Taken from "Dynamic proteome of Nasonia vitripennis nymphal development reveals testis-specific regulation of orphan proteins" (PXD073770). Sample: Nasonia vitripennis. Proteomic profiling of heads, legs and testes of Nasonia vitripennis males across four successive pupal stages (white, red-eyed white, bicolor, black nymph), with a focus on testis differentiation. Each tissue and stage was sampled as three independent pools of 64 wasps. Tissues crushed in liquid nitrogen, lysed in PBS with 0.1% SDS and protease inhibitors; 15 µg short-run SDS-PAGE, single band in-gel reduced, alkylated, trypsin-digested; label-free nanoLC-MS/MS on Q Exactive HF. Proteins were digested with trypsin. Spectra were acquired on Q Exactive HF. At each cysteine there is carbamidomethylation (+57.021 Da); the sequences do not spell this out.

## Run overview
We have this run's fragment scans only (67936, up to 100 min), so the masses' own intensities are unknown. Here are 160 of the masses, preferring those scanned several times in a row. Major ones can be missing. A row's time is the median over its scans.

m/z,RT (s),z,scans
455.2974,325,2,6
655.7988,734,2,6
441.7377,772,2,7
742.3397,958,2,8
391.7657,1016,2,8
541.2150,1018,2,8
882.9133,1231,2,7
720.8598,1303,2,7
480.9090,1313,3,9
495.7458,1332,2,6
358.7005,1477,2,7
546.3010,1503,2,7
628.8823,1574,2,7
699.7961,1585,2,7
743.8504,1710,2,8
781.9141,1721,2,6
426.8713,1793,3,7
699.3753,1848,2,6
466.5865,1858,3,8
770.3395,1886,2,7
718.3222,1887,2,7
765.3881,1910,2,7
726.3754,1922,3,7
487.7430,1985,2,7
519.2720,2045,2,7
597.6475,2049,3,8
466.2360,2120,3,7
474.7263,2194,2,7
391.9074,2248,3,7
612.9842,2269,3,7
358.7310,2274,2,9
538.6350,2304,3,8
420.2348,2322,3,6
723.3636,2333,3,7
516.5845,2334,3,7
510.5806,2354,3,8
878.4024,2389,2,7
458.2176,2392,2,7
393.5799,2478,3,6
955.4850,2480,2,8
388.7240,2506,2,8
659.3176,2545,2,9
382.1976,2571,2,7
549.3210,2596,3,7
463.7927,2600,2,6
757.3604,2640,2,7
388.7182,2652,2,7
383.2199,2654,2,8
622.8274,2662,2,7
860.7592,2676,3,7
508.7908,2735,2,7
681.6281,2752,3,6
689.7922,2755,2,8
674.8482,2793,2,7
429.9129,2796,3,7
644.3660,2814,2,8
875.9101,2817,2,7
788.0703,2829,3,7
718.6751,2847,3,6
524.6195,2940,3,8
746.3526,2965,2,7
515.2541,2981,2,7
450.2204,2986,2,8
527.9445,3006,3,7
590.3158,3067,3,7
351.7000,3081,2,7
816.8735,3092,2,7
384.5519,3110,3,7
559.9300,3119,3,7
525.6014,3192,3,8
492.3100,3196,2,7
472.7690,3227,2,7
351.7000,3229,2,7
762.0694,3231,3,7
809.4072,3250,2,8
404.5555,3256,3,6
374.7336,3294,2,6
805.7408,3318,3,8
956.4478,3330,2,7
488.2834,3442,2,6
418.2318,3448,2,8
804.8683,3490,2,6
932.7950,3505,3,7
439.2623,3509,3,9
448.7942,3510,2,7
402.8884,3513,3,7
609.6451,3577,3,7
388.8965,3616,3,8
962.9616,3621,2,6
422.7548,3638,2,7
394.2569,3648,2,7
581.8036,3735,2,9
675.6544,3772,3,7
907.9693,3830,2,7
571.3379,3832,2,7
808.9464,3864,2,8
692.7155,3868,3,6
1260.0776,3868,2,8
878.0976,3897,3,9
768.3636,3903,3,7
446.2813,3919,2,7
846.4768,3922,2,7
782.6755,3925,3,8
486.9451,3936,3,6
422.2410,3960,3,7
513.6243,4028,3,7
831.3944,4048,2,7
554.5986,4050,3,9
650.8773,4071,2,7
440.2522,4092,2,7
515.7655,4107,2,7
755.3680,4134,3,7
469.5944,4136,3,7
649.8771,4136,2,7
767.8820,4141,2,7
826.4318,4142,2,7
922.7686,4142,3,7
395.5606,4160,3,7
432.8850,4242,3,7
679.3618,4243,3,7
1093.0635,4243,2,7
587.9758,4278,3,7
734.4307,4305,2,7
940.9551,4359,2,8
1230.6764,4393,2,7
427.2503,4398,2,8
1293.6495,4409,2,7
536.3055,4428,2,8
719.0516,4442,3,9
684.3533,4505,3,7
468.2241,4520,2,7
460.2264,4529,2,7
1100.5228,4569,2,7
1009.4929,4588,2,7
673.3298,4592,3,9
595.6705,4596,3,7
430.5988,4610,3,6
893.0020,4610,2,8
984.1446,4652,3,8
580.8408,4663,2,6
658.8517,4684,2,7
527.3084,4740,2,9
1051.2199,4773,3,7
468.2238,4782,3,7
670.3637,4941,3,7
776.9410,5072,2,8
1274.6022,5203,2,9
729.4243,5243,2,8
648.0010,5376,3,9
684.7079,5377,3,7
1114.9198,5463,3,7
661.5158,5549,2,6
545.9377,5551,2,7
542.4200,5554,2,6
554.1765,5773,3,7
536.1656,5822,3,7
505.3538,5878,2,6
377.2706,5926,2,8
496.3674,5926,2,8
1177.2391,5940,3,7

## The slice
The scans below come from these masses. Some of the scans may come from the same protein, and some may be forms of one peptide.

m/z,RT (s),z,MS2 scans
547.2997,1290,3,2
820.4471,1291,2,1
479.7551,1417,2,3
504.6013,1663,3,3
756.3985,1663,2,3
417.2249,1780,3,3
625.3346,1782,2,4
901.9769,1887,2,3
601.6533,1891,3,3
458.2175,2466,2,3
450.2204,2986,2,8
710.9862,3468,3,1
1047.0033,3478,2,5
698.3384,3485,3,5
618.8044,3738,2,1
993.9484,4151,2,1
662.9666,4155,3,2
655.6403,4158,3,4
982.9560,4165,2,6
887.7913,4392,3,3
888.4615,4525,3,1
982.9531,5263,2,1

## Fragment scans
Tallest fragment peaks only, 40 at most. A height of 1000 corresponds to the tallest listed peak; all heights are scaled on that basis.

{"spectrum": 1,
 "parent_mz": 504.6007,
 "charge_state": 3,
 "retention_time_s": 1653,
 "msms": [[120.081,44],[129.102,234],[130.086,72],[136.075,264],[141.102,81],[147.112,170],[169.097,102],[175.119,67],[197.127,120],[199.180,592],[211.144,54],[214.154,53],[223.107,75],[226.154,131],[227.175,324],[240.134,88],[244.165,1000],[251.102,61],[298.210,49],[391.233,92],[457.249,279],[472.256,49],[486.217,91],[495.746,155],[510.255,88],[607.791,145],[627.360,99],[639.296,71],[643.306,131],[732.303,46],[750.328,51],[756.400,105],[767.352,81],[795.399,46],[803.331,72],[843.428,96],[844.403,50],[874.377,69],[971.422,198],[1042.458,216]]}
Putative peptide: IIAPAACDKVGGDPK (confidence 0.90)
From: Myosin heavy chain, muscle (A0A7M7QTN5)
Fragment assignments: y1 at 147.112 | y2 at 244.165 | y12++ at 607.791 | y13++ at 643.306 | b2 at 227.175 | b3 at 298.210 | y1-H2O at 129.102 | y1-NH3 at 130.086 | y2-H2O at 226.154 | a2 at 199.180 | int(AP-CO) at 141.102 | int(AP) at 169.097 | int(APA) at 240.134

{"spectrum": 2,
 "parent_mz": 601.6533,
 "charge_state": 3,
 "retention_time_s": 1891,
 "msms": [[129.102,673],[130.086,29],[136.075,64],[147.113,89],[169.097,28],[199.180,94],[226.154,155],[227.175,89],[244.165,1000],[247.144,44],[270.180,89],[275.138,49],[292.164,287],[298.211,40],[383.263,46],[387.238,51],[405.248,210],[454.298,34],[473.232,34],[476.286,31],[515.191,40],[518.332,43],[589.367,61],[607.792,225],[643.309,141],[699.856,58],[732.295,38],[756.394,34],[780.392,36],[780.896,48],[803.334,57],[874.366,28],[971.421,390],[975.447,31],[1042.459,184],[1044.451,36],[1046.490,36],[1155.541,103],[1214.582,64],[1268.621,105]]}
Relative to scan 1, the neutral mass is about 291.16 Da heavier. The peaks in common include that scan's y1, y2, y12++ and y13++. Shifted by that mass: that scan's b2 to 518.332 (b4 here), b3 to 589.367 (b5 here).
Putative peptide: YKIIAPAACDKVGGDPK (confidence 0.99)
From: Myosin heavy chain, muscle (A0A7M7QTN5)
Fragment assignments: y1 at 147.113 | y2 at 244.165 | y5 at 473.232 | y9 at 975.447 | y10 at 1046.490 | y12 at 1214.582 | y12++ at 607.792 | y13++ at 643.309 | y14++ at 699.856 | y15++ at 756.394 | b2 at 292.164 | b3 at 405.248 | b4 at 518.332 | b5 at 589.367 | b15++ at 780.392 | y1-H2O at 129.102 | y1-NH3 at 130.086 | y2-H2O at 226.154 | b2-NH3 at 275.138 | b3-H2O at 387.238 | int(AP) at 169.097 | int(II-CO) at 199.180 | int(II) at 227.175 | int(IIA) at 298.211 | int(PAACD) at 515.191 | immonium Y at 136.075 | b15++ isotope at 780.896

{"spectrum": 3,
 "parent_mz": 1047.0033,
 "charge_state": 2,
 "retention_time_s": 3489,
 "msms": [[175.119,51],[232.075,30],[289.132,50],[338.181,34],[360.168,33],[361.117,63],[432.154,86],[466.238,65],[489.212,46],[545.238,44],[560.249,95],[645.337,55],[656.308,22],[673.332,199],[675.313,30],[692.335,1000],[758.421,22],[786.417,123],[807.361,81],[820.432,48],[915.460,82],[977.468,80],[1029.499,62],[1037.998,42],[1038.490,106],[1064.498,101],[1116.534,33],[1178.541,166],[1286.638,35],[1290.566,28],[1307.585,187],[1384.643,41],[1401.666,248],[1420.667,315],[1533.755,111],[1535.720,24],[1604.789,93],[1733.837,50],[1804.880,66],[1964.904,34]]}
Putative peptide: KCAEAILENSGLDPEQYR (confidence 0.99)
From: Myosin heavy chain, muscle (A0A7M7QTN5)
Fragment assignments: y1 at 175.119 | y2 at 338.181 | y3 at 466.238 | y5 at 692.335 | y6 at 807.361 | y8 at 977.468 | y9 at 1064.498 | y10 at 1178.541 | y11 at 1307.585 | y12 at 1420.667 | y13 at 1533.755 | y14 at 1604.789 | y15 at 1733.837 | y16 at 1804.880 | y17 at 1964.904 | b2 at 289.132 | b3 at 360.168 | b4 at 489.212 | b5 at 560.249 | b6 at 673.332 | b7 at 786.417 | b8 at 915.460 | b9 at 1029.499 | b10 at 1116.534 | b12 at 1286.638 | b13 at 1401.666 | y5-NH3 at 675.313 | y11-NH3 at 1290.566 | b6-NH3 at 656.308 | b13-NH3 at 1384.643 | a6 at 645.337 | a7 at 758.421 | parent-H2O++ at 1037.998 | parent-NH3++ at 1038.490 | int(CA) at 232.075 | int(CAE) at 361.117 | int(CAEA) at 432.154

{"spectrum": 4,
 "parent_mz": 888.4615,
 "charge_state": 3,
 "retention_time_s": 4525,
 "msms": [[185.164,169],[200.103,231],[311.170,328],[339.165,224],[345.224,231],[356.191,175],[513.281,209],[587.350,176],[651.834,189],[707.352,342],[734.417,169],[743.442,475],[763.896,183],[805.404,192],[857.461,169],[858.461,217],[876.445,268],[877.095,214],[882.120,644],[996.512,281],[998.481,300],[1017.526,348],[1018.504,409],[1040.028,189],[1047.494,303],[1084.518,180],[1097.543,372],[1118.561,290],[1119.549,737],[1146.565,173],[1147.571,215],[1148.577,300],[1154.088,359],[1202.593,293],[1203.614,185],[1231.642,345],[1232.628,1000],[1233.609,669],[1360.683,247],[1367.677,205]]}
Putative peptide: QAGVIDSHLVM[+15.9949]HQLTCNGVLEGIR (confidence 0.90)
From: Myosin heavy chain, muscle (A0A7M7QTN5)
Fragment assignments: y3 at 345.224 | y5 at 587.350 | y7 at 743.442 | y10 at 1118.561 | y11 at 1231.642 | y22++ at 1232.628 | b2 at 200.103 | b4 at 356.191 | b4-NH3 at 339.165

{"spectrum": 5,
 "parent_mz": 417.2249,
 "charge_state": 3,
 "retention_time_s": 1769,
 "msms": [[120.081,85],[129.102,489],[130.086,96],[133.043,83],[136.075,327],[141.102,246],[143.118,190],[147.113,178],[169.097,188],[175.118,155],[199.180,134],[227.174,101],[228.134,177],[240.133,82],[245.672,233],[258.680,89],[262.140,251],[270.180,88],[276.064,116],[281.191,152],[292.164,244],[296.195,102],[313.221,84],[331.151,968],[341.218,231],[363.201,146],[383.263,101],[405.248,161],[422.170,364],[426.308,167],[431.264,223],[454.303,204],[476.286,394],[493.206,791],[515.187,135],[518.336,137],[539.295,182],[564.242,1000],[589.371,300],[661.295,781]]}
Against scan 2, this peptide measures about 553.29 Da lighter. Shared peaks include scan 2's b2, b3, b4, b5 and y1. Moved by the same mass, divided by the ion's charge: that scan's y9 to 422.170 (y3 here), y10 to 493.206 (y4 here), y12 to 661.295 (y6 here), y12++ to 331.151 (y6++ here).
Putative peptide: YKIIAPAACDK (confidence 0.99)
From: Myosin heavy chain, muscle (A0A7M7QTN5)
Fragment assignments: y1 at 147.113 | y2 at 262.140 | y3 at 422.170 | y4 at 493.206 | y5 at 564.242 | y6 at 661.295 | y6++ at 331.151 | b2 at 292.164 | b3 at 405.248 | b4 at 518.336 | b5 at 589.371 | y1-H2O at 129.102 | y1-NH3 at 130.086 | int(AP-CO) at 141.102 | int(AP) at 169.097 | int(II-CO) at 199.180 | int(II) at 227.174 | int(APA) at 240.133 | int(CD) at 276.064 | int(KIIA) at 426.308 | int(PAACD) at 515.187 | immonium C(cam) at 133.043 | immonium Y at 136.075

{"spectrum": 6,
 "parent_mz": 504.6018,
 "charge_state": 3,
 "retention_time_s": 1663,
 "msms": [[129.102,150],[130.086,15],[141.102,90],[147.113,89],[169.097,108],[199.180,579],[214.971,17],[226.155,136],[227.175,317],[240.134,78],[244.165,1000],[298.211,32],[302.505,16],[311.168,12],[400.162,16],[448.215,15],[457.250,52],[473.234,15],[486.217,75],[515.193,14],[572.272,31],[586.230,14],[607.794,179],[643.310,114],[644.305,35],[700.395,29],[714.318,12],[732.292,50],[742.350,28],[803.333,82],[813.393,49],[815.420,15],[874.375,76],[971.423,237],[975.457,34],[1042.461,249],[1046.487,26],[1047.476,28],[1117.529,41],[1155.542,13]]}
Same precursor as scan 1 and at about the same time. Recurring here: scan 1's b2, b3, y1, y2, y12++ and y13++.
Putative peptide: IIAPAACDKVGGDPK (confidence 0.99)
From: Myosin heavy chain, muscle (A0A7M7QTN5)
Fragment assignments: y1 at 147.113 | y2 at 244.165 | y5 at 473.234 | y7 at 700.395 | y8 at 815.420 | y9 at 975.457 | y10 at 1046.487 | y11 at 1117.529 | y12++ at 607.794 | y13++ at 643.310 | b2 at 227.175 | b3 at 298.211 | y1-H2O at 129.102 | y1-NH3 at 130.086 | y2-H2O at 226.155 | a2 at 199.180 | int(AP-CO) at 141.102 | int(AP) at 169.097 | int(APA) at 240.134 | int(APAA) at 311.168 | int(PAAC) at 400.162 | int(PAACD) at 515.193

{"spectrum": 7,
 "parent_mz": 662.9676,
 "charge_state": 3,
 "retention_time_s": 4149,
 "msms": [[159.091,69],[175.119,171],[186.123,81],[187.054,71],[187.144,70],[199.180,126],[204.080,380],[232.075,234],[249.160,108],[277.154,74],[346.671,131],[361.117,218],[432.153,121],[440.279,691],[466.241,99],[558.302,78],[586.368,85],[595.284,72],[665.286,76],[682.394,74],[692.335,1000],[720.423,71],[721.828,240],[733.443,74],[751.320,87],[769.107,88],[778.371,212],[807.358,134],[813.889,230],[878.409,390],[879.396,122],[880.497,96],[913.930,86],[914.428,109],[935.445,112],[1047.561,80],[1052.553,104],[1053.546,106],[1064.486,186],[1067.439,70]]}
Against scan 3, this peptide measures about 106.11 Da lighter. Recurring here: that scan's y1, y3, y5 and y6.
Putative peptide: CAEAILENSGLDPEQYR + a sodium ion in place of a proton (+21.982 Da) (site open) (confidence 0.90)
From: Myosin heavy chain, muscle (A0A7M7QTN5)
Fragment assignments: y1 at 175.119 | y3 at 466.241 | y4 at 595.284 | y5 at 692.335 | y5++ at 346.671 | y6 at 807.358 | y11++ at 665.286 | y12++ at 721.828 | y13++ at 778.371 | y14++ at 813.889 | y15++ at 878.409 | y16++ at 913.930 | b2 at 232.075 | b3 at 361.117 | b4 at 432.153 | b10 at 1067.439 | a2 at 204.080 | y16++ isotope at 914.428

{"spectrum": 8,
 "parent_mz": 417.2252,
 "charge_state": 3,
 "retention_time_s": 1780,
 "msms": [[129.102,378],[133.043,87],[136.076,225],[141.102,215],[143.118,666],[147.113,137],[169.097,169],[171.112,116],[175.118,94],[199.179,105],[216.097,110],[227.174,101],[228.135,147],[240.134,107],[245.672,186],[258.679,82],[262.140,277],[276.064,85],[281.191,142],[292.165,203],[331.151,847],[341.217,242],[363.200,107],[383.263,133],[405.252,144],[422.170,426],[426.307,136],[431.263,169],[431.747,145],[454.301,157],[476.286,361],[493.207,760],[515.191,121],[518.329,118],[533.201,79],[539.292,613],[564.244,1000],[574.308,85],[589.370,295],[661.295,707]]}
Same precursor as scan 5 and at about the same time. Shared peaks include scan 5's b5, y1, y2, y3, y4, y5, y6 and y6++.
Putative peptide: YKIIAPAACDK (confidence 0.99)
From: Myosin heavy chain, muscle (A0A7M7QTN5)
Fragment assignments: y1 at 147.113 | y2 at 262.140 | y3 at 422.170 | y4 at 493.207 | y5 at 564.244 | y6 at 661.295 | y6++ at 331.151 | b2 at 292.165 | b3 at 405.252 | b4 at 518.329 | b5 at 589.370 | y1-H2O at 129.102 | int(AP-CO) at 141.102 | int(AP) at 169.097 | int(II-CO) at 199.179 | int(II) at 227.174 | int(APA) at 240.134 | int(CD) at 276.064 | int(KIIA) at 426.307 | int(PAACD) at 515.191 | immonium C(cam) at 133.043 | immonium Y at 136.076

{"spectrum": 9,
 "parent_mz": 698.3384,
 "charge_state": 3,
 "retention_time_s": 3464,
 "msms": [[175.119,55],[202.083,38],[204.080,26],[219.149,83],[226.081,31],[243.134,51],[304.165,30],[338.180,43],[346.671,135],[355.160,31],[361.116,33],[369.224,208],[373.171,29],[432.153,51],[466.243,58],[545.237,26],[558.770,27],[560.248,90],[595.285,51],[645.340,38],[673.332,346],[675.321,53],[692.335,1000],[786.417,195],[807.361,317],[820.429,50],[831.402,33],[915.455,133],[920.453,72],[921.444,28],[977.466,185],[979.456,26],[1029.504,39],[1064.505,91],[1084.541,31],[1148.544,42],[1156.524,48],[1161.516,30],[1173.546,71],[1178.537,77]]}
Same neutral mass as scan 3, at another charge and at about the same time. Shared peaks include scan 3's y1, y2, y3, y5, y6, y8, y9 and y10.
Putative peptide: KCAEAILENSGLDPEQYR (confidence 0.99)
From: Myosin heavy chain, muscle (A0A7M7QTN5)
Fragment assignments: y1 at 175.119 | y2 at 338.180 | y3 at 466.243 | y4 at 595.285 | y5 at 692.335 | y5++ at 346.671 | y6 at 807.361 | y7 at 920.453 | y8 at 977.466 | y9 at 1064.505 | y10 at 1178.537 | b5 at 560.248 | b6 at 673.332 | b7 at 786.417 | b8 at 915.455 | b9 at 1029.504 | b10++ at 558.770 | b11 at 1173.546 | y10-NH3 at 1161.516 | b11-NH3 at 1156.524 | a6 at 645.340 | int(NS) at 202.083 | int(LE) at 243.134 | int(PEQ) at 355.160 | int(CAE) at 361.116 | int(SGLD) at 373.171 | int(CAEA) at 432.153
Probably co-isolated: FVGLM[+15.9949]SM[+15.9949]IDPPR, charge 2, m/z 697.84; its peaks: b3 at 304.165 | y3 at 369.224 | y7 at 831.402 | y10 at 1148.544

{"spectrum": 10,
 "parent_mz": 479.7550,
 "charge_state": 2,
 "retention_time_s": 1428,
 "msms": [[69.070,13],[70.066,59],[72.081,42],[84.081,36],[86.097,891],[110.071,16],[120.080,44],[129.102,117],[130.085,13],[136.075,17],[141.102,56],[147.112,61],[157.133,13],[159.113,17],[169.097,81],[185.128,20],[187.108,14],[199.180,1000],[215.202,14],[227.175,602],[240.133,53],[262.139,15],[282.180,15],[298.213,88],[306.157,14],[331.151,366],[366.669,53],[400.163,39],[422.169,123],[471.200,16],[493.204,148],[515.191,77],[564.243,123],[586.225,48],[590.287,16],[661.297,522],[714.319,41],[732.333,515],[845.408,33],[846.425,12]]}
Compared with scan 5, this peptide measures about 291.16 Da lighter. Recurring here: scan 5's y1, y2, y3, y4, y5, y6 and y6++. Shifted by that mass: scan 5's b4 to 227.175 (b2 here), b5 to 298.213 (b3 here).
Putative peptide: IIAPAACDK (confidence 0.99)
From: Myosin heavy chain, muscle (A0A7M7QTN5)
Fragment assignments: y1 at 147.112 | y2 at 262.139 | y3 at 422.169 | y4 at 493.204 | y5 at 564.243 | y6 at 661.297 | y6++ at 331.151 | y7 at 732.333 | y7++ at 366.669 | y8 at 845.408 | b2 at 227.175 | b3 at 298.213 | y1-H2O at 129.102 | y1-NH3 at 130.085 | y7-H2O at 714.319 | a2 at 199.180 | int(AP-CO) at 141.102 | int(IA-CO) at 157.133 | int(AP) at 169.097 | int(IA) at 185.128 | int(APA) at 240.133 | int(IAP) at 282.180 | int(PAAC) at 400.163 | int(PAACD) at 515.191 | immonium P at 70.066 | immonium K-NH3 at 84.081 | immonium L/I at 86.097

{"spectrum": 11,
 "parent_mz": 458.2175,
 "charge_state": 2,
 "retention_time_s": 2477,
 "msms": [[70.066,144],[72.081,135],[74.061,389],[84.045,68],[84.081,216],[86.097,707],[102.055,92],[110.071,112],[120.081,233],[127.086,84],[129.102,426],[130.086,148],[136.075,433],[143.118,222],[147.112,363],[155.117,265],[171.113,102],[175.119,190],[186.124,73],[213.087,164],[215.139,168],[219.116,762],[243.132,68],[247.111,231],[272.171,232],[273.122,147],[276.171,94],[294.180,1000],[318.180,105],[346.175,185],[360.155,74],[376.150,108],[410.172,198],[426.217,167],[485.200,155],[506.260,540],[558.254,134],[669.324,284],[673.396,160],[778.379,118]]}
Putative peptide: M[+15.9949]VYPDFK (confidence 0.99)
From: Myosin heavy chain, muscle (A0A7M7QTN5)
Fragment assignments: y1 at 147.112 | y2 at 294.180 | y4 at 506.260 | y5 at 669.324 | b2 at 247.111 | b3 at 410.172 | y1-H2O at 129.102 | y1-NH3 at 130.086 | y2-H2O at 276.171 | b3-CH4SO at 346.175 | b5-CH4SO at 558.254 | a2 at 219.116 | parent-CH4SO++ at 426.217 | int(PD) at 213.087 | int(PDF) at 360.155 | int(YPD) at 376.150 | immonium P at 70.066 | immonium V at 72.081 | immonium K-NH3 at 84.081 | immonium F at 120.081 | immonium Y at 136.075

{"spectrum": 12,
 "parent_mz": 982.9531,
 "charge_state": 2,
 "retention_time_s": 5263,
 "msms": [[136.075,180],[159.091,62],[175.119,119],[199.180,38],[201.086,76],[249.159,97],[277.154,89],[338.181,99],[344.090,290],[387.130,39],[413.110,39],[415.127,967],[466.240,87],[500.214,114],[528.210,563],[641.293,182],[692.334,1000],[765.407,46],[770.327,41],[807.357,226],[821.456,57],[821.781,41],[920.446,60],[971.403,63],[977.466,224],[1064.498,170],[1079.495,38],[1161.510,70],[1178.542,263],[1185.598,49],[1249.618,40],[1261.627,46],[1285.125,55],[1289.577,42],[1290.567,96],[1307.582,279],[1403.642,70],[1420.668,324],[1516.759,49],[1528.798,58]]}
Compared with scan 7, the neutral mass is about 21.99 Da lighter. Recurring here: that scan's y1, y3, y5 and y6.
Putative peptide: CAEAILENSGLDPEQYR (confidence 0.99)
From: Myosin heavy chain, muscle (A0A7M7QTN5)
Fragment assignments: y1 at 175.119 | y2 at 338.181 | y3 at 466.240 | y5 at 692.334 | y6 at 807.357 | y7 at 920.446 | y8 at 977.466 | y9 at 1064.498 | y10 at 1178.542 | y11 at 1307.582 | y12 at 1420.668 | y10-NH3 at 1161.510 | y11-H2O at 1289.577 | y11-NH3 at 1290.567 | y12-NH3 at 1403.642 | b9-NH3 at 971.403 | int(AE) at 201.086 | immonium Y at 136.075

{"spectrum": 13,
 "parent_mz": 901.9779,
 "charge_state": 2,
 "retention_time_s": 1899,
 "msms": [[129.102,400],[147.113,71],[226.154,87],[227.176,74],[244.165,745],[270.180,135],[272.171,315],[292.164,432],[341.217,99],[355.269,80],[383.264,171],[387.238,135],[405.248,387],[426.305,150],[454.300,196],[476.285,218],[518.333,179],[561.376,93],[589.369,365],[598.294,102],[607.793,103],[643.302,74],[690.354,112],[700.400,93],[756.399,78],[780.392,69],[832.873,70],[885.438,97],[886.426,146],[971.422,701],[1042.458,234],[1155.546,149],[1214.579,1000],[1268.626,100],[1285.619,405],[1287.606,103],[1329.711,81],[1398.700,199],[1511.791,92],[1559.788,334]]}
The same neutral mass as scan 2, in a different charge state and at about the same time. Shared peaks include that scan's b4, b5, b15++, y1, y2, y12, y12++ and y15++.
Putative peptide: YKIIAPAACDKVGGDPK (confidence 0.90)
From: Myosin heavy chain, muscle (A0A7M7QTN5)
Fragment assignments: y1 at 147.113 | y2 at 244.165 | y7 at 700.400 | y12 at 1214.579 | y12++ at 607.793 | y13 at 1285.619 | y14 at 1398.700 | y15 at 1511.791 | y15++ at 756.399 | b2 at 292.164 | b3 at 405.248 | b4 at 518.333 | b5 at 589.369 | b15 at 1559.788 | b15++ at 780.392 | y1-H2O at 129.102 | y2-H2O at 226.154 | b3-H2O at 387.238 | a5 at 561.376 | int(II) at 227.176 | int(KII) at 355.269 | int(KIIA) at 426.305

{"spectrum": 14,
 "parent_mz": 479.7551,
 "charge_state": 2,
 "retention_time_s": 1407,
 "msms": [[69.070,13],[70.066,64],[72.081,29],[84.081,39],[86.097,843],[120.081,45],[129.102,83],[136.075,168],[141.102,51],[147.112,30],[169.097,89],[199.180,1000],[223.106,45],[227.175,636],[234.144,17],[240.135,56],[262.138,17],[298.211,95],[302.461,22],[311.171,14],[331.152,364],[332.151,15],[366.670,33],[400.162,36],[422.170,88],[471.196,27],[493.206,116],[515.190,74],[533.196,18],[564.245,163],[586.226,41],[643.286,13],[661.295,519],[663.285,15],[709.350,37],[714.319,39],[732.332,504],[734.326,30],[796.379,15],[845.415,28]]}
Same precursor as scan 10 and at about the same time. Recurring here: scan 10's y3, y4, y5, y6, y6++, y7, y7++ and y8.
Putative peptide: IIAPAACDK (confidence 0.99)
From: Myosin heavy chain, muscle (A0A7M7QTN5)
Fragment assignments: y1 at 147.112 | y2 at 262.138 | y3 at 422.170 | y4 at 493.206 | y5 at 564.245 | y6 at 661.295 | y6++ at 331.152 | y7 at 732.332 | y7++ at 366.670 | y8 at 845.415 | b2 at 227.175 | b3 at 298.211 | y1-H2O at 129.102 | y6-H2O at 643.286 | y7-H2O at 714.319 | a2 at 199.180 | int(AP-CO) at 141.102 | int(AP) at 169.097 | int(APA) at 240.135 | int(APAA) at 311.171 | int(PAAC) at 400.162 | int(PAACD) at 515.190 | immonium P at 70.066 | immonium K-NH3 at 84.081 | immonium L/I at 86.097

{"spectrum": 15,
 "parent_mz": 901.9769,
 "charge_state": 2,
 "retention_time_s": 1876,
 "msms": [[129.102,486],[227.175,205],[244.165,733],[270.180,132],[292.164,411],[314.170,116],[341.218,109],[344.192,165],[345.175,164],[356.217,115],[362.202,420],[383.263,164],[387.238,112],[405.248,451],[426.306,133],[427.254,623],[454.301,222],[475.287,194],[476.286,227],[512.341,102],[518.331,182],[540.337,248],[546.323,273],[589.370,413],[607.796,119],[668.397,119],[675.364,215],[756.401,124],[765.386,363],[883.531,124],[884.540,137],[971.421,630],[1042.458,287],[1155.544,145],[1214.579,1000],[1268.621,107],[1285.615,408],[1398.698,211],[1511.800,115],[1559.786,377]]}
Same neutral mass as scan 2, at another charge and at about the same time. Recurring here: scan 2's b2, b3, b4, b5, y2, y12, y12++ and y15++.
Putative peptide: YKIIAPAACDKVGGDPK (confidence 0.90)
From: Myosin heavy chain, muscle (A0A7M7QTN5)
Fragment assignments: y2 at 244.165 | y12 at 1214.579 | y12++ at 607.796 | y13 at 1285.615 | y14 at 1398.698 | y15++ at 756.401 | b2 at 292.164 | b3 at 405.248 | b4 at 518.331 | b5 at 589.370 | b15 at 1559.786 | y1-H2O at 129.102 | b3-H2O at 387.238 | int(II) at 227.175 | int(KIIA) at 426.306

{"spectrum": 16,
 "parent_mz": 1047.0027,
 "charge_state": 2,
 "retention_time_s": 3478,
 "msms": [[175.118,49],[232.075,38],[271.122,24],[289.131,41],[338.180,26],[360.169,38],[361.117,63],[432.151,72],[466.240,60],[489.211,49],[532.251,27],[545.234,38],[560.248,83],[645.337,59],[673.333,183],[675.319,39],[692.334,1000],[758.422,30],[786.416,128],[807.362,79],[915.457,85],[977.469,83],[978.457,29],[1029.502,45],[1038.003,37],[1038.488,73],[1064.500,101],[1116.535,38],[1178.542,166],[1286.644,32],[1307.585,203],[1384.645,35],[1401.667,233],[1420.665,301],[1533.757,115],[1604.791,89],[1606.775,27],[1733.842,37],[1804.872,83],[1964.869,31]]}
Same precursor as scan 3 and at about the same time. Recurring here: scan 3's y9, y10, y11, y12, y13, y14, y15 and y16.
Putative peptide: KCAEAILENSGLDPEQYR (confidence 0.99)
From: Myosin heavy chain, muscle (A0A7M7QTN5)
Fragment assignments: y1 at 175.118 | y2 at 338.180 | y3 at 466.240 | y5 at 692.334 | y6 at 807.362 | y8 at 977.469 | y9 at 1064.500 | y10 at 1178.542 | y11 at 1307.585 | y12 at 1420.665 | y13 at 1533.757 | y14 at 1604.791 | y15 at 1733.842 | y16 at 1804.872 | b2 at 289.131 | b3 at 360.169 | b4 at 489.211 | b5 at 560.248 | b6 at 673.333 | b7 at 786.416 | b8 at 915.457 | b9 at 1029.502 | b10 at 1116.535 | b12 at 1286.644 | b13 at 1401.667 | b2-H2O at 271.122 | b13-NH3 at 1384.645 | a5 at 532.251 | a6 at 645.337 | a7 at 758.422 | parent-H2O++ at 1038.003 | parent-NH3++ at 1038.488 | int(CA) at 232.075 | int(CAE) at 361.117 | int(CAEA) at 432.151

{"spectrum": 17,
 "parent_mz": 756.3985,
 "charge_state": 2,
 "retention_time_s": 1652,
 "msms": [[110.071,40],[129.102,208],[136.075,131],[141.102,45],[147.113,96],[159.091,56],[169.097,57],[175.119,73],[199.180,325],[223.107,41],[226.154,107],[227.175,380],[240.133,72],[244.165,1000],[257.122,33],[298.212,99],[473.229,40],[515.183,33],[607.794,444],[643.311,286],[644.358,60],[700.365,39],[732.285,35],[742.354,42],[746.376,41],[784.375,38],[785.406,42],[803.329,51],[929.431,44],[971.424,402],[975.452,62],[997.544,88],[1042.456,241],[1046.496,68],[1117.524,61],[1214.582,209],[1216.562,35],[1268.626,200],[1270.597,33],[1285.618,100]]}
The same neutral mass as scan 6, at another charge and at about the same time. Recurring here: that scan's b3, y1, y2, y9, y10, y11, y12++ and y13++.
Putative peptide: IIAPAACDKVGGDPK (confidence 0.99)
From: Myosin heavy chain, muscle (A0A7M7QTN5)
Fragment assignments: y1 at 147.113 | y2 at 244.165 | y9 at 975.452 | y10 at 1046.496 | y11 at 1117.524 | y12 at 1214.582 | y12++ at 607.794 | y13 at 1285.618 | y13++ at 643.311 | b2 at 227.175 | b3 at 298.212 | b13 at 1268.626 | y1-H2O at 129.102 | y2-H2O at 226.154 | a2 at 199.180 | int(AP-CO) at 141.102 | int(AP) at 169.097 | int(APA) at 240.133

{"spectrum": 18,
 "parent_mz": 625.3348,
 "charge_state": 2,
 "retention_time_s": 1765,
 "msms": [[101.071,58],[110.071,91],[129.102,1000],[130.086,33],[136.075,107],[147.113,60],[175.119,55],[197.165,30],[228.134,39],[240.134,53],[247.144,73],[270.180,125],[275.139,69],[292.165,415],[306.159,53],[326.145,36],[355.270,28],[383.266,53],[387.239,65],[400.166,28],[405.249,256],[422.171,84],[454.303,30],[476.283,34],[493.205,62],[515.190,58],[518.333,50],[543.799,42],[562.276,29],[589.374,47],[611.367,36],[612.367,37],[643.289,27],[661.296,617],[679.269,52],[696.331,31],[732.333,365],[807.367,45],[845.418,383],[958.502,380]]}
Same neutral mass as scan 8, at another charge and at about the same time. Recurring here: that scan's b2, b3, b4, b5, y1, y3, y4 and y6.
Putative peptide: YKIIAPAACDK (confidence 0.99)
From: Myosin heavy chain, muscle (A0A7M7QTN5)
Fragment assignments: y1 at 147.113 | y3 at 422.171 | y4 at 493.205 | y6 at 661.296 | y7 at 732.333 | y8 at 845.418 | y9 at 958.502 | y10++ at 543.799 | b2 at 292.165 | b3 at 405.249 | b4 at 518.333 | b5 at 589.374 | y1-H2O at 129.102 | y1-NH3 at 130.086 | y6-H2O at 643.289 | b2-NH3 at 275.139 | b3-H2O at 387.239 | int(APA) at 240.134 | int(KII) at 355.270 | int(PAAC) at 400.166 | int(PAACD) at 515.190 | immonium Y at 136.075
Probably co-isolated: STHLQELQQKEDEMR, charge 3, m/z 624.64; its peaks: y1 at 175.119 | y2 at 306.159 | b3 at 326.145 | y5 at 679.269 | b6 at 696.331 | y6 at 807.367

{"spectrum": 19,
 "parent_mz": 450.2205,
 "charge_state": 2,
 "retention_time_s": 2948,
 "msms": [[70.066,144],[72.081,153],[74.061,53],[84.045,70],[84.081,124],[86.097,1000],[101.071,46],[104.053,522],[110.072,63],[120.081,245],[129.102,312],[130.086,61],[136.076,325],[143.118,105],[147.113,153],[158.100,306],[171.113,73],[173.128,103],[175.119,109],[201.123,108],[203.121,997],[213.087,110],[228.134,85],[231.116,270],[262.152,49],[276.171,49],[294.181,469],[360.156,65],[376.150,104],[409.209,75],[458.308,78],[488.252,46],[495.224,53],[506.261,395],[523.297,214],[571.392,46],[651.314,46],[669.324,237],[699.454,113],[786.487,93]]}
Relative to scan 11, the neutral mass is about 15.99 Da lighter. The peaks in common include that scan's y1, y2, y4 and y5. Moved by the same mass: scan 11's b2 to 231.116.
Putative peptide: MVYPDFK (confidence 0.99)
From: Myosin heavy chain, muscle (A0A7M7QTN5)
Fragment assignments: y1 at 147.113 | y2 at 294.181 | y3 at 409.209 | y4 at 506.261 | y5 at 669.324 | b2 at 231.116 | y1-H2O at 129.102 | y1-NH3 at 130.086 | y2-H2O at 276.171 | y4-H2O at 488.252 | y5-H2O at 651.314 | a2 at 203.121 | int(PD) at 213.087 | int(PDF) at 360.156 | int(YPD) at 376.150 | immonium P at 70.066 | immonium V at 72.081 | immonium K-NH3 at 84.081 | immonium M at 104.053 | immonium F at 120.081 | immonium Y at 136.076
Probably co-isolated: ISGAIAVLR, charge 2, m/z 450.29; its peaks: y1 at 175.119 | b2 at 201.123 | y4 at 458.308 | y5 at 571.392 | y7 at 699.454 | y8 at 786.487

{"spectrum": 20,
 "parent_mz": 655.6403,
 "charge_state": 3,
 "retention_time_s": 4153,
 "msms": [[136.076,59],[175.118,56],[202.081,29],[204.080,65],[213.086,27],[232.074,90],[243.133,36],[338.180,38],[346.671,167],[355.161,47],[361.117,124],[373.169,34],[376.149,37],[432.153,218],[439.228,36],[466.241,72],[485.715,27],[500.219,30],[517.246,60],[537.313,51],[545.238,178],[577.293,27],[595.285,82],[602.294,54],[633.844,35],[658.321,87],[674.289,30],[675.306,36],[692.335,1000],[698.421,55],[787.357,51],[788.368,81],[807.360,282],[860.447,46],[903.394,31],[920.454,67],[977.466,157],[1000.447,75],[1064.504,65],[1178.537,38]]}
Same neutral mass as scan 12, at another charge, but 18 min earlier. Shared peaks include scan 12's y1, y2, y3, y5, y6, y8, y9 and y10.
Putative peptide: CAEAILENSGLDPEQYR (confidence 0.99)
From: Myosin heavy chain, muscle (A0A7M7QTN5)
Fragment assignments: y1 at 175.118 | y2 at 338.180 | y3 at 466.241 | y4 at 595.285 | y5 at 692.335 | y5++ at 346.671 | y6 at 807.360 | y8 at 977.466 | y9 at 1064.504 | y10 at 1178.537 | y16+++ at 602.294 | b2 at 232.074 | b3 at 361.117 | b4 at 432.153 | b5 at 545.238 | b6 at 658.321 | b7 at 787.357 | y5-NH3 at 675.306 | a2 at 204.080 | a5 at 517.246 | int(NS) at 202.081 | int(DP) at 213.086 | int(LE) at 243.133 | int(PEQ) at 355.161 | int(SGLD) at 373.169 | immonium Y at 136.076

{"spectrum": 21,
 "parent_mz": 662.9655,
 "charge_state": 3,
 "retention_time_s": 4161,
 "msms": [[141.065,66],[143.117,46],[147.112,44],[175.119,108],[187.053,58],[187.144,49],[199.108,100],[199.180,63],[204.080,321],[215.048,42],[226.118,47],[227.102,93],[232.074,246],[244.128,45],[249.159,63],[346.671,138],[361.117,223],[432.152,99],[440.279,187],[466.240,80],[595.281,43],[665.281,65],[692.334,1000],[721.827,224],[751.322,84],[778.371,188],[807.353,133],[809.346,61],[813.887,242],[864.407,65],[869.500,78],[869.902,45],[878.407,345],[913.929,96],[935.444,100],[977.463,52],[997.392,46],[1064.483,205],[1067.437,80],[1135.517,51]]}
Same precursor as scan 7 and at about the same time. Shared peaks include scan 7's y5++, y6, y11++, y12++, y13++, y14++, y15++ and y16++.
Putative peptide: CAEAILENSGLDPEQYR plus a sodium ion in place of a proton (+21.982 Da), site not determined (confidence 0.90)
From: Myosin heavy chain, muscle (A0A7M7QTN5)
Fragment assignments: y1 at 175.119 | y3 at 466.240 | y4 at 595.281 | y5 at 692.334 | y5++ at 346.671 | y6 at 807.353 | y8 at 977.463 | y11++ at 665.281 | y12++ at 721.827 | y13++ at 778.371 | y14++ at 813.887 | y15++ at 878.407 | y16++ at 913.929 | b2 at 232.074 | b3 at 361.117 | b4 at 432.152 | b7 at 809.346 | b10 at 1067.437 | y15-NH3++ at 869.902 | a2 at 204.080 | int(PE-CO) at 199.108 | int(PE) at 227.102

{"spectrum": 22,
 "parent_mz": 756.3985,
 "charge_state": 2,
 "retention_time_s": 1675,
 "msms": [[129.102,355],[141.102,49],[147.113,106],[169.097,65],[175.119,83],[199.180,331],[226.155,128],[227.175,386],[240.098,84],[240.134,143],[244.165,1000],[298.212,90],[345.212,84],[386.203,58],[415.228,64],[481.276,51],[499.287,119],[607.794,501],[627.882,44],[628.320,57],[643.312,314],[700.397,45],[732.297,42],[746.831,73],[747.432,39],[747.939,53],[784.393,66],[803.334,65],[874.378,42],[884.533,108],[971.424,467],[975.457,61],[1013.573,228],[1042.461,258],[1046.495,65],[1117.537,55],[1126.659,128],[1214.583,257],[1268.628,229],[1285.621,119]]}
The same precursor as scan 17 and at about the same time. Shared peaks include scan 17's y2, y9, y10, y11, y12, y12++, y13 and y13++.
Putative peptide: IIAPAACDKVGGDPK (confidence 0.99)
From: Myosin heavy chain, muscle (A0A7M7QTN5)
Fragment assignments: y1 at 147.113 | y2 at 244.165 | y7 at 700.397 | y9 at 975.457 | y10 at 1046.495 | y11 at 1117.537 | y12 at 1214.583 | y12++ at 607.794 | y13 at 1285.621 | y13++ at 643.312 | b2 at 227.175 | b3 at 298.212 | b13 at 1268.628 | y1-H2O at 129.102 | y2-H2O at 226.155 | a2 at 199.180 | int(AP-CO) at 141.102 | int(AP) at 169.097 | int(APA) at 240.134

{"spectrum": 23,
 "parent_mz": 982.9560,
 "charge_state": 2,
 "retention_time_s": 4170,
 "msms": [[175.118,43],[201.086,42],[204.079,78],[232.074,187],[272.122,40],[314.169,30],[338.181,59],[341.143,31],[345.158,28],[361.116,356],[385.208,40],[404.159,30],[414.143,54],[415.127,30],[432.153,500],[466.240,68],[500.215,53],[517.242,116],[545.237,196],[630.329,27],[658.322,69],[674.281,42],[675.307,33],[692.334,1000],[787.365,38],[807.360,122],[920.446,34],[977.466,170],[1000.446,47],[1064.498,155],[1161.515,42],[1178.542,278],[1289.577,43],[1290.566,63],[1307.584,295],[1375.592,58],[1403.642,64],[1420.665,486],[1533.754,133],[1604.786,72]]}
Same neutral mass as scan 20, at another charge and at about the same time. Shared peaks include that scan's y1, y2, y3, y5, y6, y8, y9 and y10.
Putative peptide: CAEAILENSGLDPEQYR (confidence 0.99)
From: Myosin heavy chain, muscle (A0A7M7QTN5)
Fragment assignments: y1 at 175.118 | y2 at 338.181 | y3 at 466.240 | y5 at 692.334 | y6 at 807.360 | y7 at 920.446 | y8 at 977.466 | y9 at 1064.498 | y10 at 1178.542 | y11 at 1307.584 | y12 at 1420.665 | y13 at 1533.754 | y14 at 1604.786 | b2 at 232.074 | b3 at 361.116 | b4 at 432.153 | b5 at 545.237 | b6 at 658.322 | b7 at 787.365 | y5-NH3 at 675.307 | y10-NH3 at 1161.515 | y11-H2O at 1289.577 | y11-NH3 at 1290.566 | y12-NH3 at 1403.642 | b4-H2O at 414.143 | a2 at 204.079 | a4 at 404.159 | a5 at 517.242 | a6 at 630.329 | int(AE) at 201.086 | int(AEA) at 272.122 | int(EAI) at 314.169 | int(AEAI) at 385.208

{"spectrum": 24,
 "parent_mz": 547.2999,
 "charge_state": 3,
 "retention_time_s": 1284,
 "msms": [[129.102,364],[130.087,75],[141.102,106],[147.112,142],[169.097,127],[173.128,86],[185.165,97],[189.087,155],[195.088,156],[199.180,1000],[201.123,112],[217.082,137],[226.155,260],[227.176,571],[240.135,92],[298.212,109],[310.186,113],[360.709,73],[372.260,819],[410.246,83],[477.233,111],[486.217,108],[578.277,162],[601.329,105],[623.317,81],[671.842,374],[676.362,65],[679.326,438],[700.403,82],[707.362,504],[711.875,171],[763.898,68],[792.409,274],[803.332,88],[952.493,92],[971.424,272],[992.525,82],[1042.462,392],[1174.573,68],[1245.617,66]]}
Compared with scan 6, the neutral mass is about 128.09 Da heavier. Shared peaks include that scan's b2, b3 and y1. Moved by the same mass, divided by the ion's charge: scan 6's y2 to 372.260 (y3 here), y5 to 601.329 (y6 here), y11 to 1245.617 (y12 here), y12++ to 671.842 (y13++ here), y13++ to 707.362 (y14++ here).
Putative peptide: IIAPAACDKVGGDPKK (confidence 0.99)
From: Myosin heavy chain, muscle (A0A7M7QTN5)
Fragment assignments: y1 at 147.112 | y3 at 372.260 | y6 at 601.329 | y7 at 700.403 | y12 at 1245.617 | y12++ at 623.317 | y13++ at 671.842 | y14++ at 707.362 | y15++ at 763.898 | b2 at 227.176 | b3 at 298.212 | y1-H2O at 129.102 | y1-NH3 at 130.087 | a2 at 199.180 | int(AP-CO) at 141.102 | int(AP) at 169.097 | int(PK) at 226.155 | int(APA) at 240.135

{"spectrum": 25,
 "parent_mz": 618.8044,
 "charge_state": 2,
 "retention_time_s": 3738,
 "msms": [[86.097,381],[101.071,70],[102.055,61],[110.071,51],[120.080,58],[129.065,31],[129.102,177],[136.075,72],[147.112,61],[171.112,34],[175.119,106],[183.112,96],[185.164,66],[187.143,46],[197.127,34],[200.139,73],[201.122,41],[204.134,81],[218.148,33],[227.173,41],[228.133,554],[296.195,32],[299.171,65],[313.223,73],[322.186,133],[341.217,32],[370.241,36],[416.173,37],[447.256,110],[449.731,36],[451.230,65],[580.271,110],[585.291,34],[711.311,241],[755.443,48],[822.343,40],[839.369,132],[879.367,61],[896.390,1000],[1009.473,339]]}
Putative peptide: AGVLGQMEEFR (confidence 0.99)
From: Myosin heavy chain, muscle (A0A7M7QTN5)
Fragment assignments: y1 at 175.119 | y2 at 322.186 | y3 at 451.230 | y4 at 580.271 | y5 at 711.311 | y6 at 839.369 | y7 at 896.390 | y8 at 1009.473 | b2 at 129.065 | b3 at 228.133 | b4 at 341.217 | y6-NH3 at 822.343 | y7-NH3 at 879.367 | a2 at 101.071 | a3 at 200.139 | a4 at 313.223 | int(LG) at 171.112 | int(LGQ) at 299.171 | immonium L/I at 86.097 | immonium E at 102.055 | immonium F at 120.080

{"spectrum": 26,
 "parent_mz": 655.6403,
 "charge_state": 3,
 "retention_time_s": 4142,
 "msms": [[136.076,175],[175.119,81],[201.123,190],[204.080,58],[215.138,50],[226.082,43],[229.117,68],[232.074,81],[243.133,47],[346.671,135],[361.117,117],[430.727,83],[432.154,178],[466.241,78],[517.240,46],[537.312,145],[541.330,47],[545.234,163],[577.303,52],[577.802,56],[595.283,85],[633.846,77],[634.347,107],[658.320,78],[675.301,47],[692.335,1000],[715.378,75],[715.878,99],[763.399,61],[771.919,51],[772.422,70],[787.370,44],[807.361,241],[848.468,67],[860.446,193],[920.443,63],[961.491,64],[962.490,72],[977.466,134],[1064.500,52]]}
Same precursor as scan 20 and at about the same time. Shared peaks include scan 20's y1, y3, y4, y5, y5++, y6, y8 and y9.
Putative peptide: CAEAILENSGLDPEQYR (confidence 0.99)
From: Myosin heavy chain, muscle (A0A7M7QTN5)
Fragment assignments: y1 at 175.119 | y3 at 466.241 | y4 at 595.283 | y5 at 692.335 | y5++ at 346.671 | y6 at 807.361 | y7 at 920.443 | y8 at 977.466 | y9 at 1064.500 | b2 at 232.074 | b3 at 361.117 | b4 at 432.154 | b5 at 545.234 | b6 at 658.320 | b7 at 787.370 | y5-NH3 at 675.301 | a2 at 204.080 | a5 at 517.240 | int(LD-CO) at 201.123 | int(LE-CO) at 215.138 | int(LD) at 229.117 | int(LE) at 243.133 | immonium Y at 136.076

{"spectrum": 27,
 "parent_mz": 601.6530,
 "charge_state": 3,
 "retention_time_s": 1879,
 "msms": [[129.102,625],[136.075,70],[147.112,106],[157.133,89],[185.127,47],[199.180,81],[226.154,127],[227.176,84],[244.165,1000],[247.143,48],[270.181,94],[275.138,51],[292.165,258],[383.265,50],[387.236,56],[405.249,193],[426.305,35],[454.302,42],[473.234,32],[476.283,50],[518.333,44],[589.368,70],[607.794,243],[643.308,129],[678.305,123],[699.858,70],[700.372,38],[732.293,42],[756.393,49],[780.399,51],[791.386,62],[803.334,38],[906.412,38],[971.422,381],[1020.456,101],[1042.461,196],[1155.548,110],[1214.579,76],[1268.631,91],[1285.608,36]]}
Same precursor as scan 2 and at about the same time. Recurring here: that scan's y1, y2, y5, y12, y12++, y13++, y14++ and y15++.
Putative peptide: YKIIAPAACDKVGGDPK (confidence 0.90)
From: Myosin heavy chain, muscle (A0A7M7QTN5)
Fragment assignments: y1 at 147.112 | y2 at 244.165 | y5 at 473.234 | y12 at 1214.579 | y12++ at 607.794 | y13 at 1285.608 | y13++ at 643.308 | y14++ at 699.858 | y15++ at 756.393 | b2 at 292.165 | b3 at 405.249 | b4 at 518.333 | b5 at 589.368 | b15++ at 780.399 | y1-H2O at 129.102 | y2-H2O at 226.154 | b2-NH3 at 275.138 | b3-H2O at 387.236 | int(IA-CO) at 157.133 | int(IA) at 185.127 | int(II-CO) at 199.180 | int(II) at 227.176 | int(KIIA) at 426.305 | immonium Y at 136.075

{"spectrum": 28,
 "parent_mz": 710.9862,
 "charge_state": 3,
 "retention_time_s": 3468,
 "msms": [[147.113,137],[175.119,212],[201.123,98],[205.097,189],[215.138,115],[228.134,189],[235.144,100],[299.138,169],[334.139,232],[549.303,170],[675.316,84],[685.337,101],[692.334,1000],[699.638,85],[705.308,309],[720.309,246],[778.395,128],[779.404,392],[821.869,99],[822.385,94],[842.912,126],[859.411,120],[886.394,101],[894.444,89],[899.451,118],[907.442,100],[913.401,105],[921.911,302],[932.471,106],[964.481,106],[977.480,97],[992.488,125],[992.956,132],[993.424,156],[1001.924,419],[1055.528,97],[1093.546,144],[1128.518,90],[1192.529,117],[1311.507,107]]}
Putative peptide: KCAEAILENSGLDPEQYR + a calcium ion in place of two protons (+37.947 Da) (site open) (confidence 0.40)
From: Myosin heavy chain, muscle (A0A7M7QTN5), if the peptide is right
Fragment assignments: y1 at 175.119 | y5 at 692.334 | y14++ at 821.869 | y15++ at 886.394 | y16++ at 921.911 | y17++ at 1001.924 | b13++ at 720.309 | y16-NH3++ at 913.401 | parent-NH3+++ at 705.308

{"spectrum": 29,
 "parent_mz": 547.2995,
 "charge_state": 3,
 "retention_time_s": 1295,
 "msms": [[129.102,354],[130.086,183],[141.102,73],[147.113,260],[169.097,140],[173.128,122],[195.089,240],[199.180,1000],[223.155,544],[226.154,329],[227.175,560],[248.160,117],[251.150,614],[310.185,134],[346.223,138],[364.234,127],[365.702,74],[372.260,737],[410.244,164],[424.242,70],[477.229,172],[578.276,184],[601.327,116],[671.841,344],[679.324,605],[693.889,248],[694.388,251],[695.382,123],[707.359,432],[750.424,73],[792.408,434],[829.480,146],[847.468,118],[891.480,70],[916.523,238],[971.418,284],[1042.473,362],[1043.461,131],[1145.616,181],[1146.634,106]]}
Same precursor as scan 24 and at about the same time. Shared peaks include scan 24's b2, y1, y3, y6, y13++ and y14++.
Putative peptide: IIAPAACDKVGGDPKK (confidence 0.90)
From: Myosin heavy chain, muscle (A0A7M7QTN5)
Fragment assignments: y1 at 147.113 | y3 at 372.260 | y6 at 601.327 | y13++ at 671.841 | y14++ at 707.359 | b2 at 227.175 | y1-H2O at 129.102 | y1-NH3 at 130.086 | a2 at 199.180
Probably co-isolated: GHNKPITVLTTSQDK, charge 3, m/z 546.97; its peaks: b2 at 195.089 | y4 at 477.229 | y5 at 578.276 | y6 at 679.324 | y7 at 792.408 | y8 at 891.480

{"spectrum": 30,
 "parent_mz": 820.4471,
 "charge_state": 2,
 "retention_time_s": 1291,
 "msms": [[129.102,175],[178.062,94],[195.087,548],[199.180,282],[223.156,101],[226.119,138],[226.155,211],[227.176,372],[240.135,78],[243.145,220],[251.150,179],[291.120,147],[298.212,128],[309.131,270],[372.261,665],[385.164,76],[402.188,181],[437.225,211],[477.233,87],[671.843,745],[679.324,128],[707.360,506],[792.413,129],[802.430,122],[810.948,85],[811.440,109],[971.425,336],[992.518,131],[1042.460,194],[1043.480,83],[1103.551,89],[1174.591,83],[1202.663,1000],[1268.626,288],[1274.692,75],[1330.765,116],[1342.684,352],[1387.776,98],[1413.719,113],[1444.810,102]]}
The same neutral mass as scan 24, at another charge and at about the same time. Shared peaks include that scan's b2, b3, y3, y13++ and y14++.
Putative peptide: IIAPAACDKVGGDPKK (confidence 0.90)
From: Myosin heavy chain, muscle (A0A7M7QTN5)
Fragment assignments: y3 at 372.261 | y10 at 1103.551 | y11 at 1174.591 | y13 at 1342.684 | y13++ at 671.843 | y14 at 1413.719 | y14++ at 707.360 | b2 at 227.176 | b3 at 298.212 | b13 at 1268.626 | y1-H2O at 129.102 | a2 at 199.180 | parent-H2O++ at 811.440 | int(PK) at 226.155 | int(APA) at 240.135
Probably co-isolated: GHNKPITVLTTSQDK, charge 2, m/z 819.95; its peaks: b2 at 195.087 | b3 at 309.131 | b4 at 437.225 | y4 at 477.233 | y6 at 679.324 | y7 at 792.413 | y11 at 1202.663 | y12 at 1330.765 | y13 at 1444.810

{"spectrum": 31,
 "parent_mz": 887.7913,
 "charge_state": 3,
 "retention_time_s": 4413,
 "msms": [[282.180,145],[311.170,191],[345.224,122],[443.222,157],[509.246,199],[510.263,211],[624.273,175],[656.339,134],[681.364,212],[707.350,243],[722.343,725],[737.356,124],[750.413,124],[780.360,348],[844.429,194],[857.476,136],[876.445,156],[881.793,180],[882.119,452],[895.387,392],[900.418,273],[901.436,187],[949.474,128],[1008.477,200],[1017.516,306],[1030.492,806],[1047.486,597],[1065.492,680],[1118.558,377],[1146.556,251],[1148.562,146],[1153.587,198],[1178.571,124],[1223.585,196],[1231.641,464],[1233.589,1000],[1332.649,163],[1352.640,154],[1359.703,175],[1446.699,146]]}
Putative peptide: no peptide assigned

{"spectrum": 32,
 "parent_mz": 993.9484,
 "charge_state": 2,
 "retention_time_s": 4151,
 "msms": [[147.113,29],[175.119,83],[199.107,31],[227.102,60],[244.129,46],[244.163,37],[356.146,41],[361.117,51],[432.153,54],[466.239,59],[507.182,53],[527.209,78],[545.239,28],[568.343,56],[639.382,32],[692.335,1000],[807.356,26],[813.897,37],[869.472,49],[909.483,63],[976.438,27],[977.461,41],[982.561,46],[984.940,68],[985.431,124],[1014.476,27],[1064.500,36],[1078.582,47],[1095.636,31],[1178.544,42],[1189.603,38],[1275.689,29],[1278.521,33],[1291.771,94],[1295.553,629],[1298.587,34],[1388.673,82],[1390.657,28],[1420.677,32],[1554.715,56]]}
Same neutral mass as scan 7, in a different charge state and at about the same time. Recurring here: that scan's b3, b4, y1, y3, y5, y6 and y14++.
Putative peptide: CAEAILENSGLDPEQYR with a sodium ion in place of a proton (+21.982 Da) (unlocalised) (confidence 0.90)
From: Myosin heavy chain, muscle (A0A7M7QTN5)
Fragment assignments: y1 at 175.119 | y3 at 466.239 | y5 at 692.335 | y6 at 807.356 | y8 at 977.461 | y9 at 1064.500 | y10 at 1178.544 | y14++ at 813.897 | b3 at 361.117 | b4 at 432.153 | b5 at 545.239 | b12 at 1295.553 | b12-NH3 at 1278.521 | parent-H2O++ at 984.940 | parent-NH3++ at 985.431 | int(PE-CO) at 199.107 | int(PE) at 227.102

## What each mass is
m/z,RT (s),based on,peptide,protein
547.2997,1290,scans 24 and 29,IIAPAACDKVGGDPKK,"Myosin heavy chain, muscle (A0A7M7QTN5)"
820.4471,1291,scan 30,IIAPAACDKVGGDPKK,"Myosin heavy chain, muscle (A0A7M7QTN5)"
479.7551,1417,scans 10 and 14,IIAPAACDK,"Myosin heavy chain, muscle (A0A7M7QTN5)"
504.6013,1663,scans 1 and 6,IIAPAACDKVGGDPK,"Myosin heavy chain, muscle (A0A7M7QTN5)"
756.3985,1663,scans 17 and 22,IIAPAACDKVGGDPK,"Myosin heavy chain, muscle (A0A7M7QTN5)"
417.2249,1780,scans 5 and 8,YKIIAPAACDK,"Myosin heavy chain, muscle (A0A7M7QTN5)"
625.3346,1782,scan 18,YKIIAPAACDK,"Myosin heavy chain, muscle (A0A7M7QTN5)"
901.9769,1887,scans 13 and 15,YKIIAPAACDKVGGDPK,"Myosin heavy chain, muscle (A0A7M7QTN5)"
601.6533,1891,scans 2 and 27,YKIIAPAACDKVGGDPK,"Myosin heavy chain, muscle (A0A7M7QTN5)"
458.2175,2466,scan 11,M[+15.9949]VYPDFK,"Myosin heavy chain, muscle (A0A7M7QTN5)"
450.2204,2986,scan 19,MVYPDFK,"Myosin heavy chain, muscle (A0A7M7QTN5)"
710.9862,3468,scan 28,KCAEAILENSGLDPEQYR with a calcium ion in place of two protons (+37.947 Da) (unlocalised) (only a guess),"Myosin heavy chain, muscle (A0A7M7QTN5), if the peptide is right"
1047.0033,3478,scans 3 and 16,KCAEAILENSGLDPEQYR,"Myosin heavy chain, muscle (A0A7M7QTN5)"
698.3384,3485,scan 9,KCAEAILENSGLDPEQYR,"Myosin heavy chain, muscle (A0A7M7QTN5)"
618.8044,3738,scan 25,AGVLGQMEEFR,"Myosin heavy chain, muscle (A0A7M7QTN5)"
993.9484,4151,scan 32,"CAEAILENSGLDPEQYR plus a sodium ion in place of a proton (+21.982 Da), site not determined","Myosin heavy chain, muscle (A0A7M7QTN5)"
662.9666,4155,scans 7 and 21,CAEAILENSGLDPEQYR with a sodium ion in place of a proton (+21.982 Da) (unlocalised),"Myosin heavy chain, muscle (A0A7M7QTN5)"
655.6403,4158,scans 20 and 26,CAEAILENSGLDPEQYR,"Myosin heavy chain, muscle (A0A7M7QTN5)"
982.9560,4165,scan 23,CAEAILENSGLDPEQYR,"Myosin heavy chain, muscle (A0A7M7QTN5)"
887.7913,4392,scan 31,unknown,-
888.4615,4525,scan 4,QAGVIDSHLVM[+15.9949]HQLTCNGVLEGIR,"Myosin heavy chain, muscle (A0A7M7QTN5)"
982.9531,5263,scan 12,CAEAILENSGLDPEQYR,"Myosin heavy chain, muscle (A0A7M7QTN5)"

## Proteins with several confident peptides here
- Scans 1, 2, 3, 4, 5, 6, 7, 8, 9, 10, 11, 12, 13, 14, 15, 16, 17, 18, 19, 20, 21, 22, 23, 24, 25, 26, 27, 29, 30 and 32: 10 peptides of Myosin heavy chain, muscle (A0A7M7QTN5). These scans cover residues 683-706, 716-722, 725-759 and 769-779 of its 1965 residues. Scan 28 may belong here too.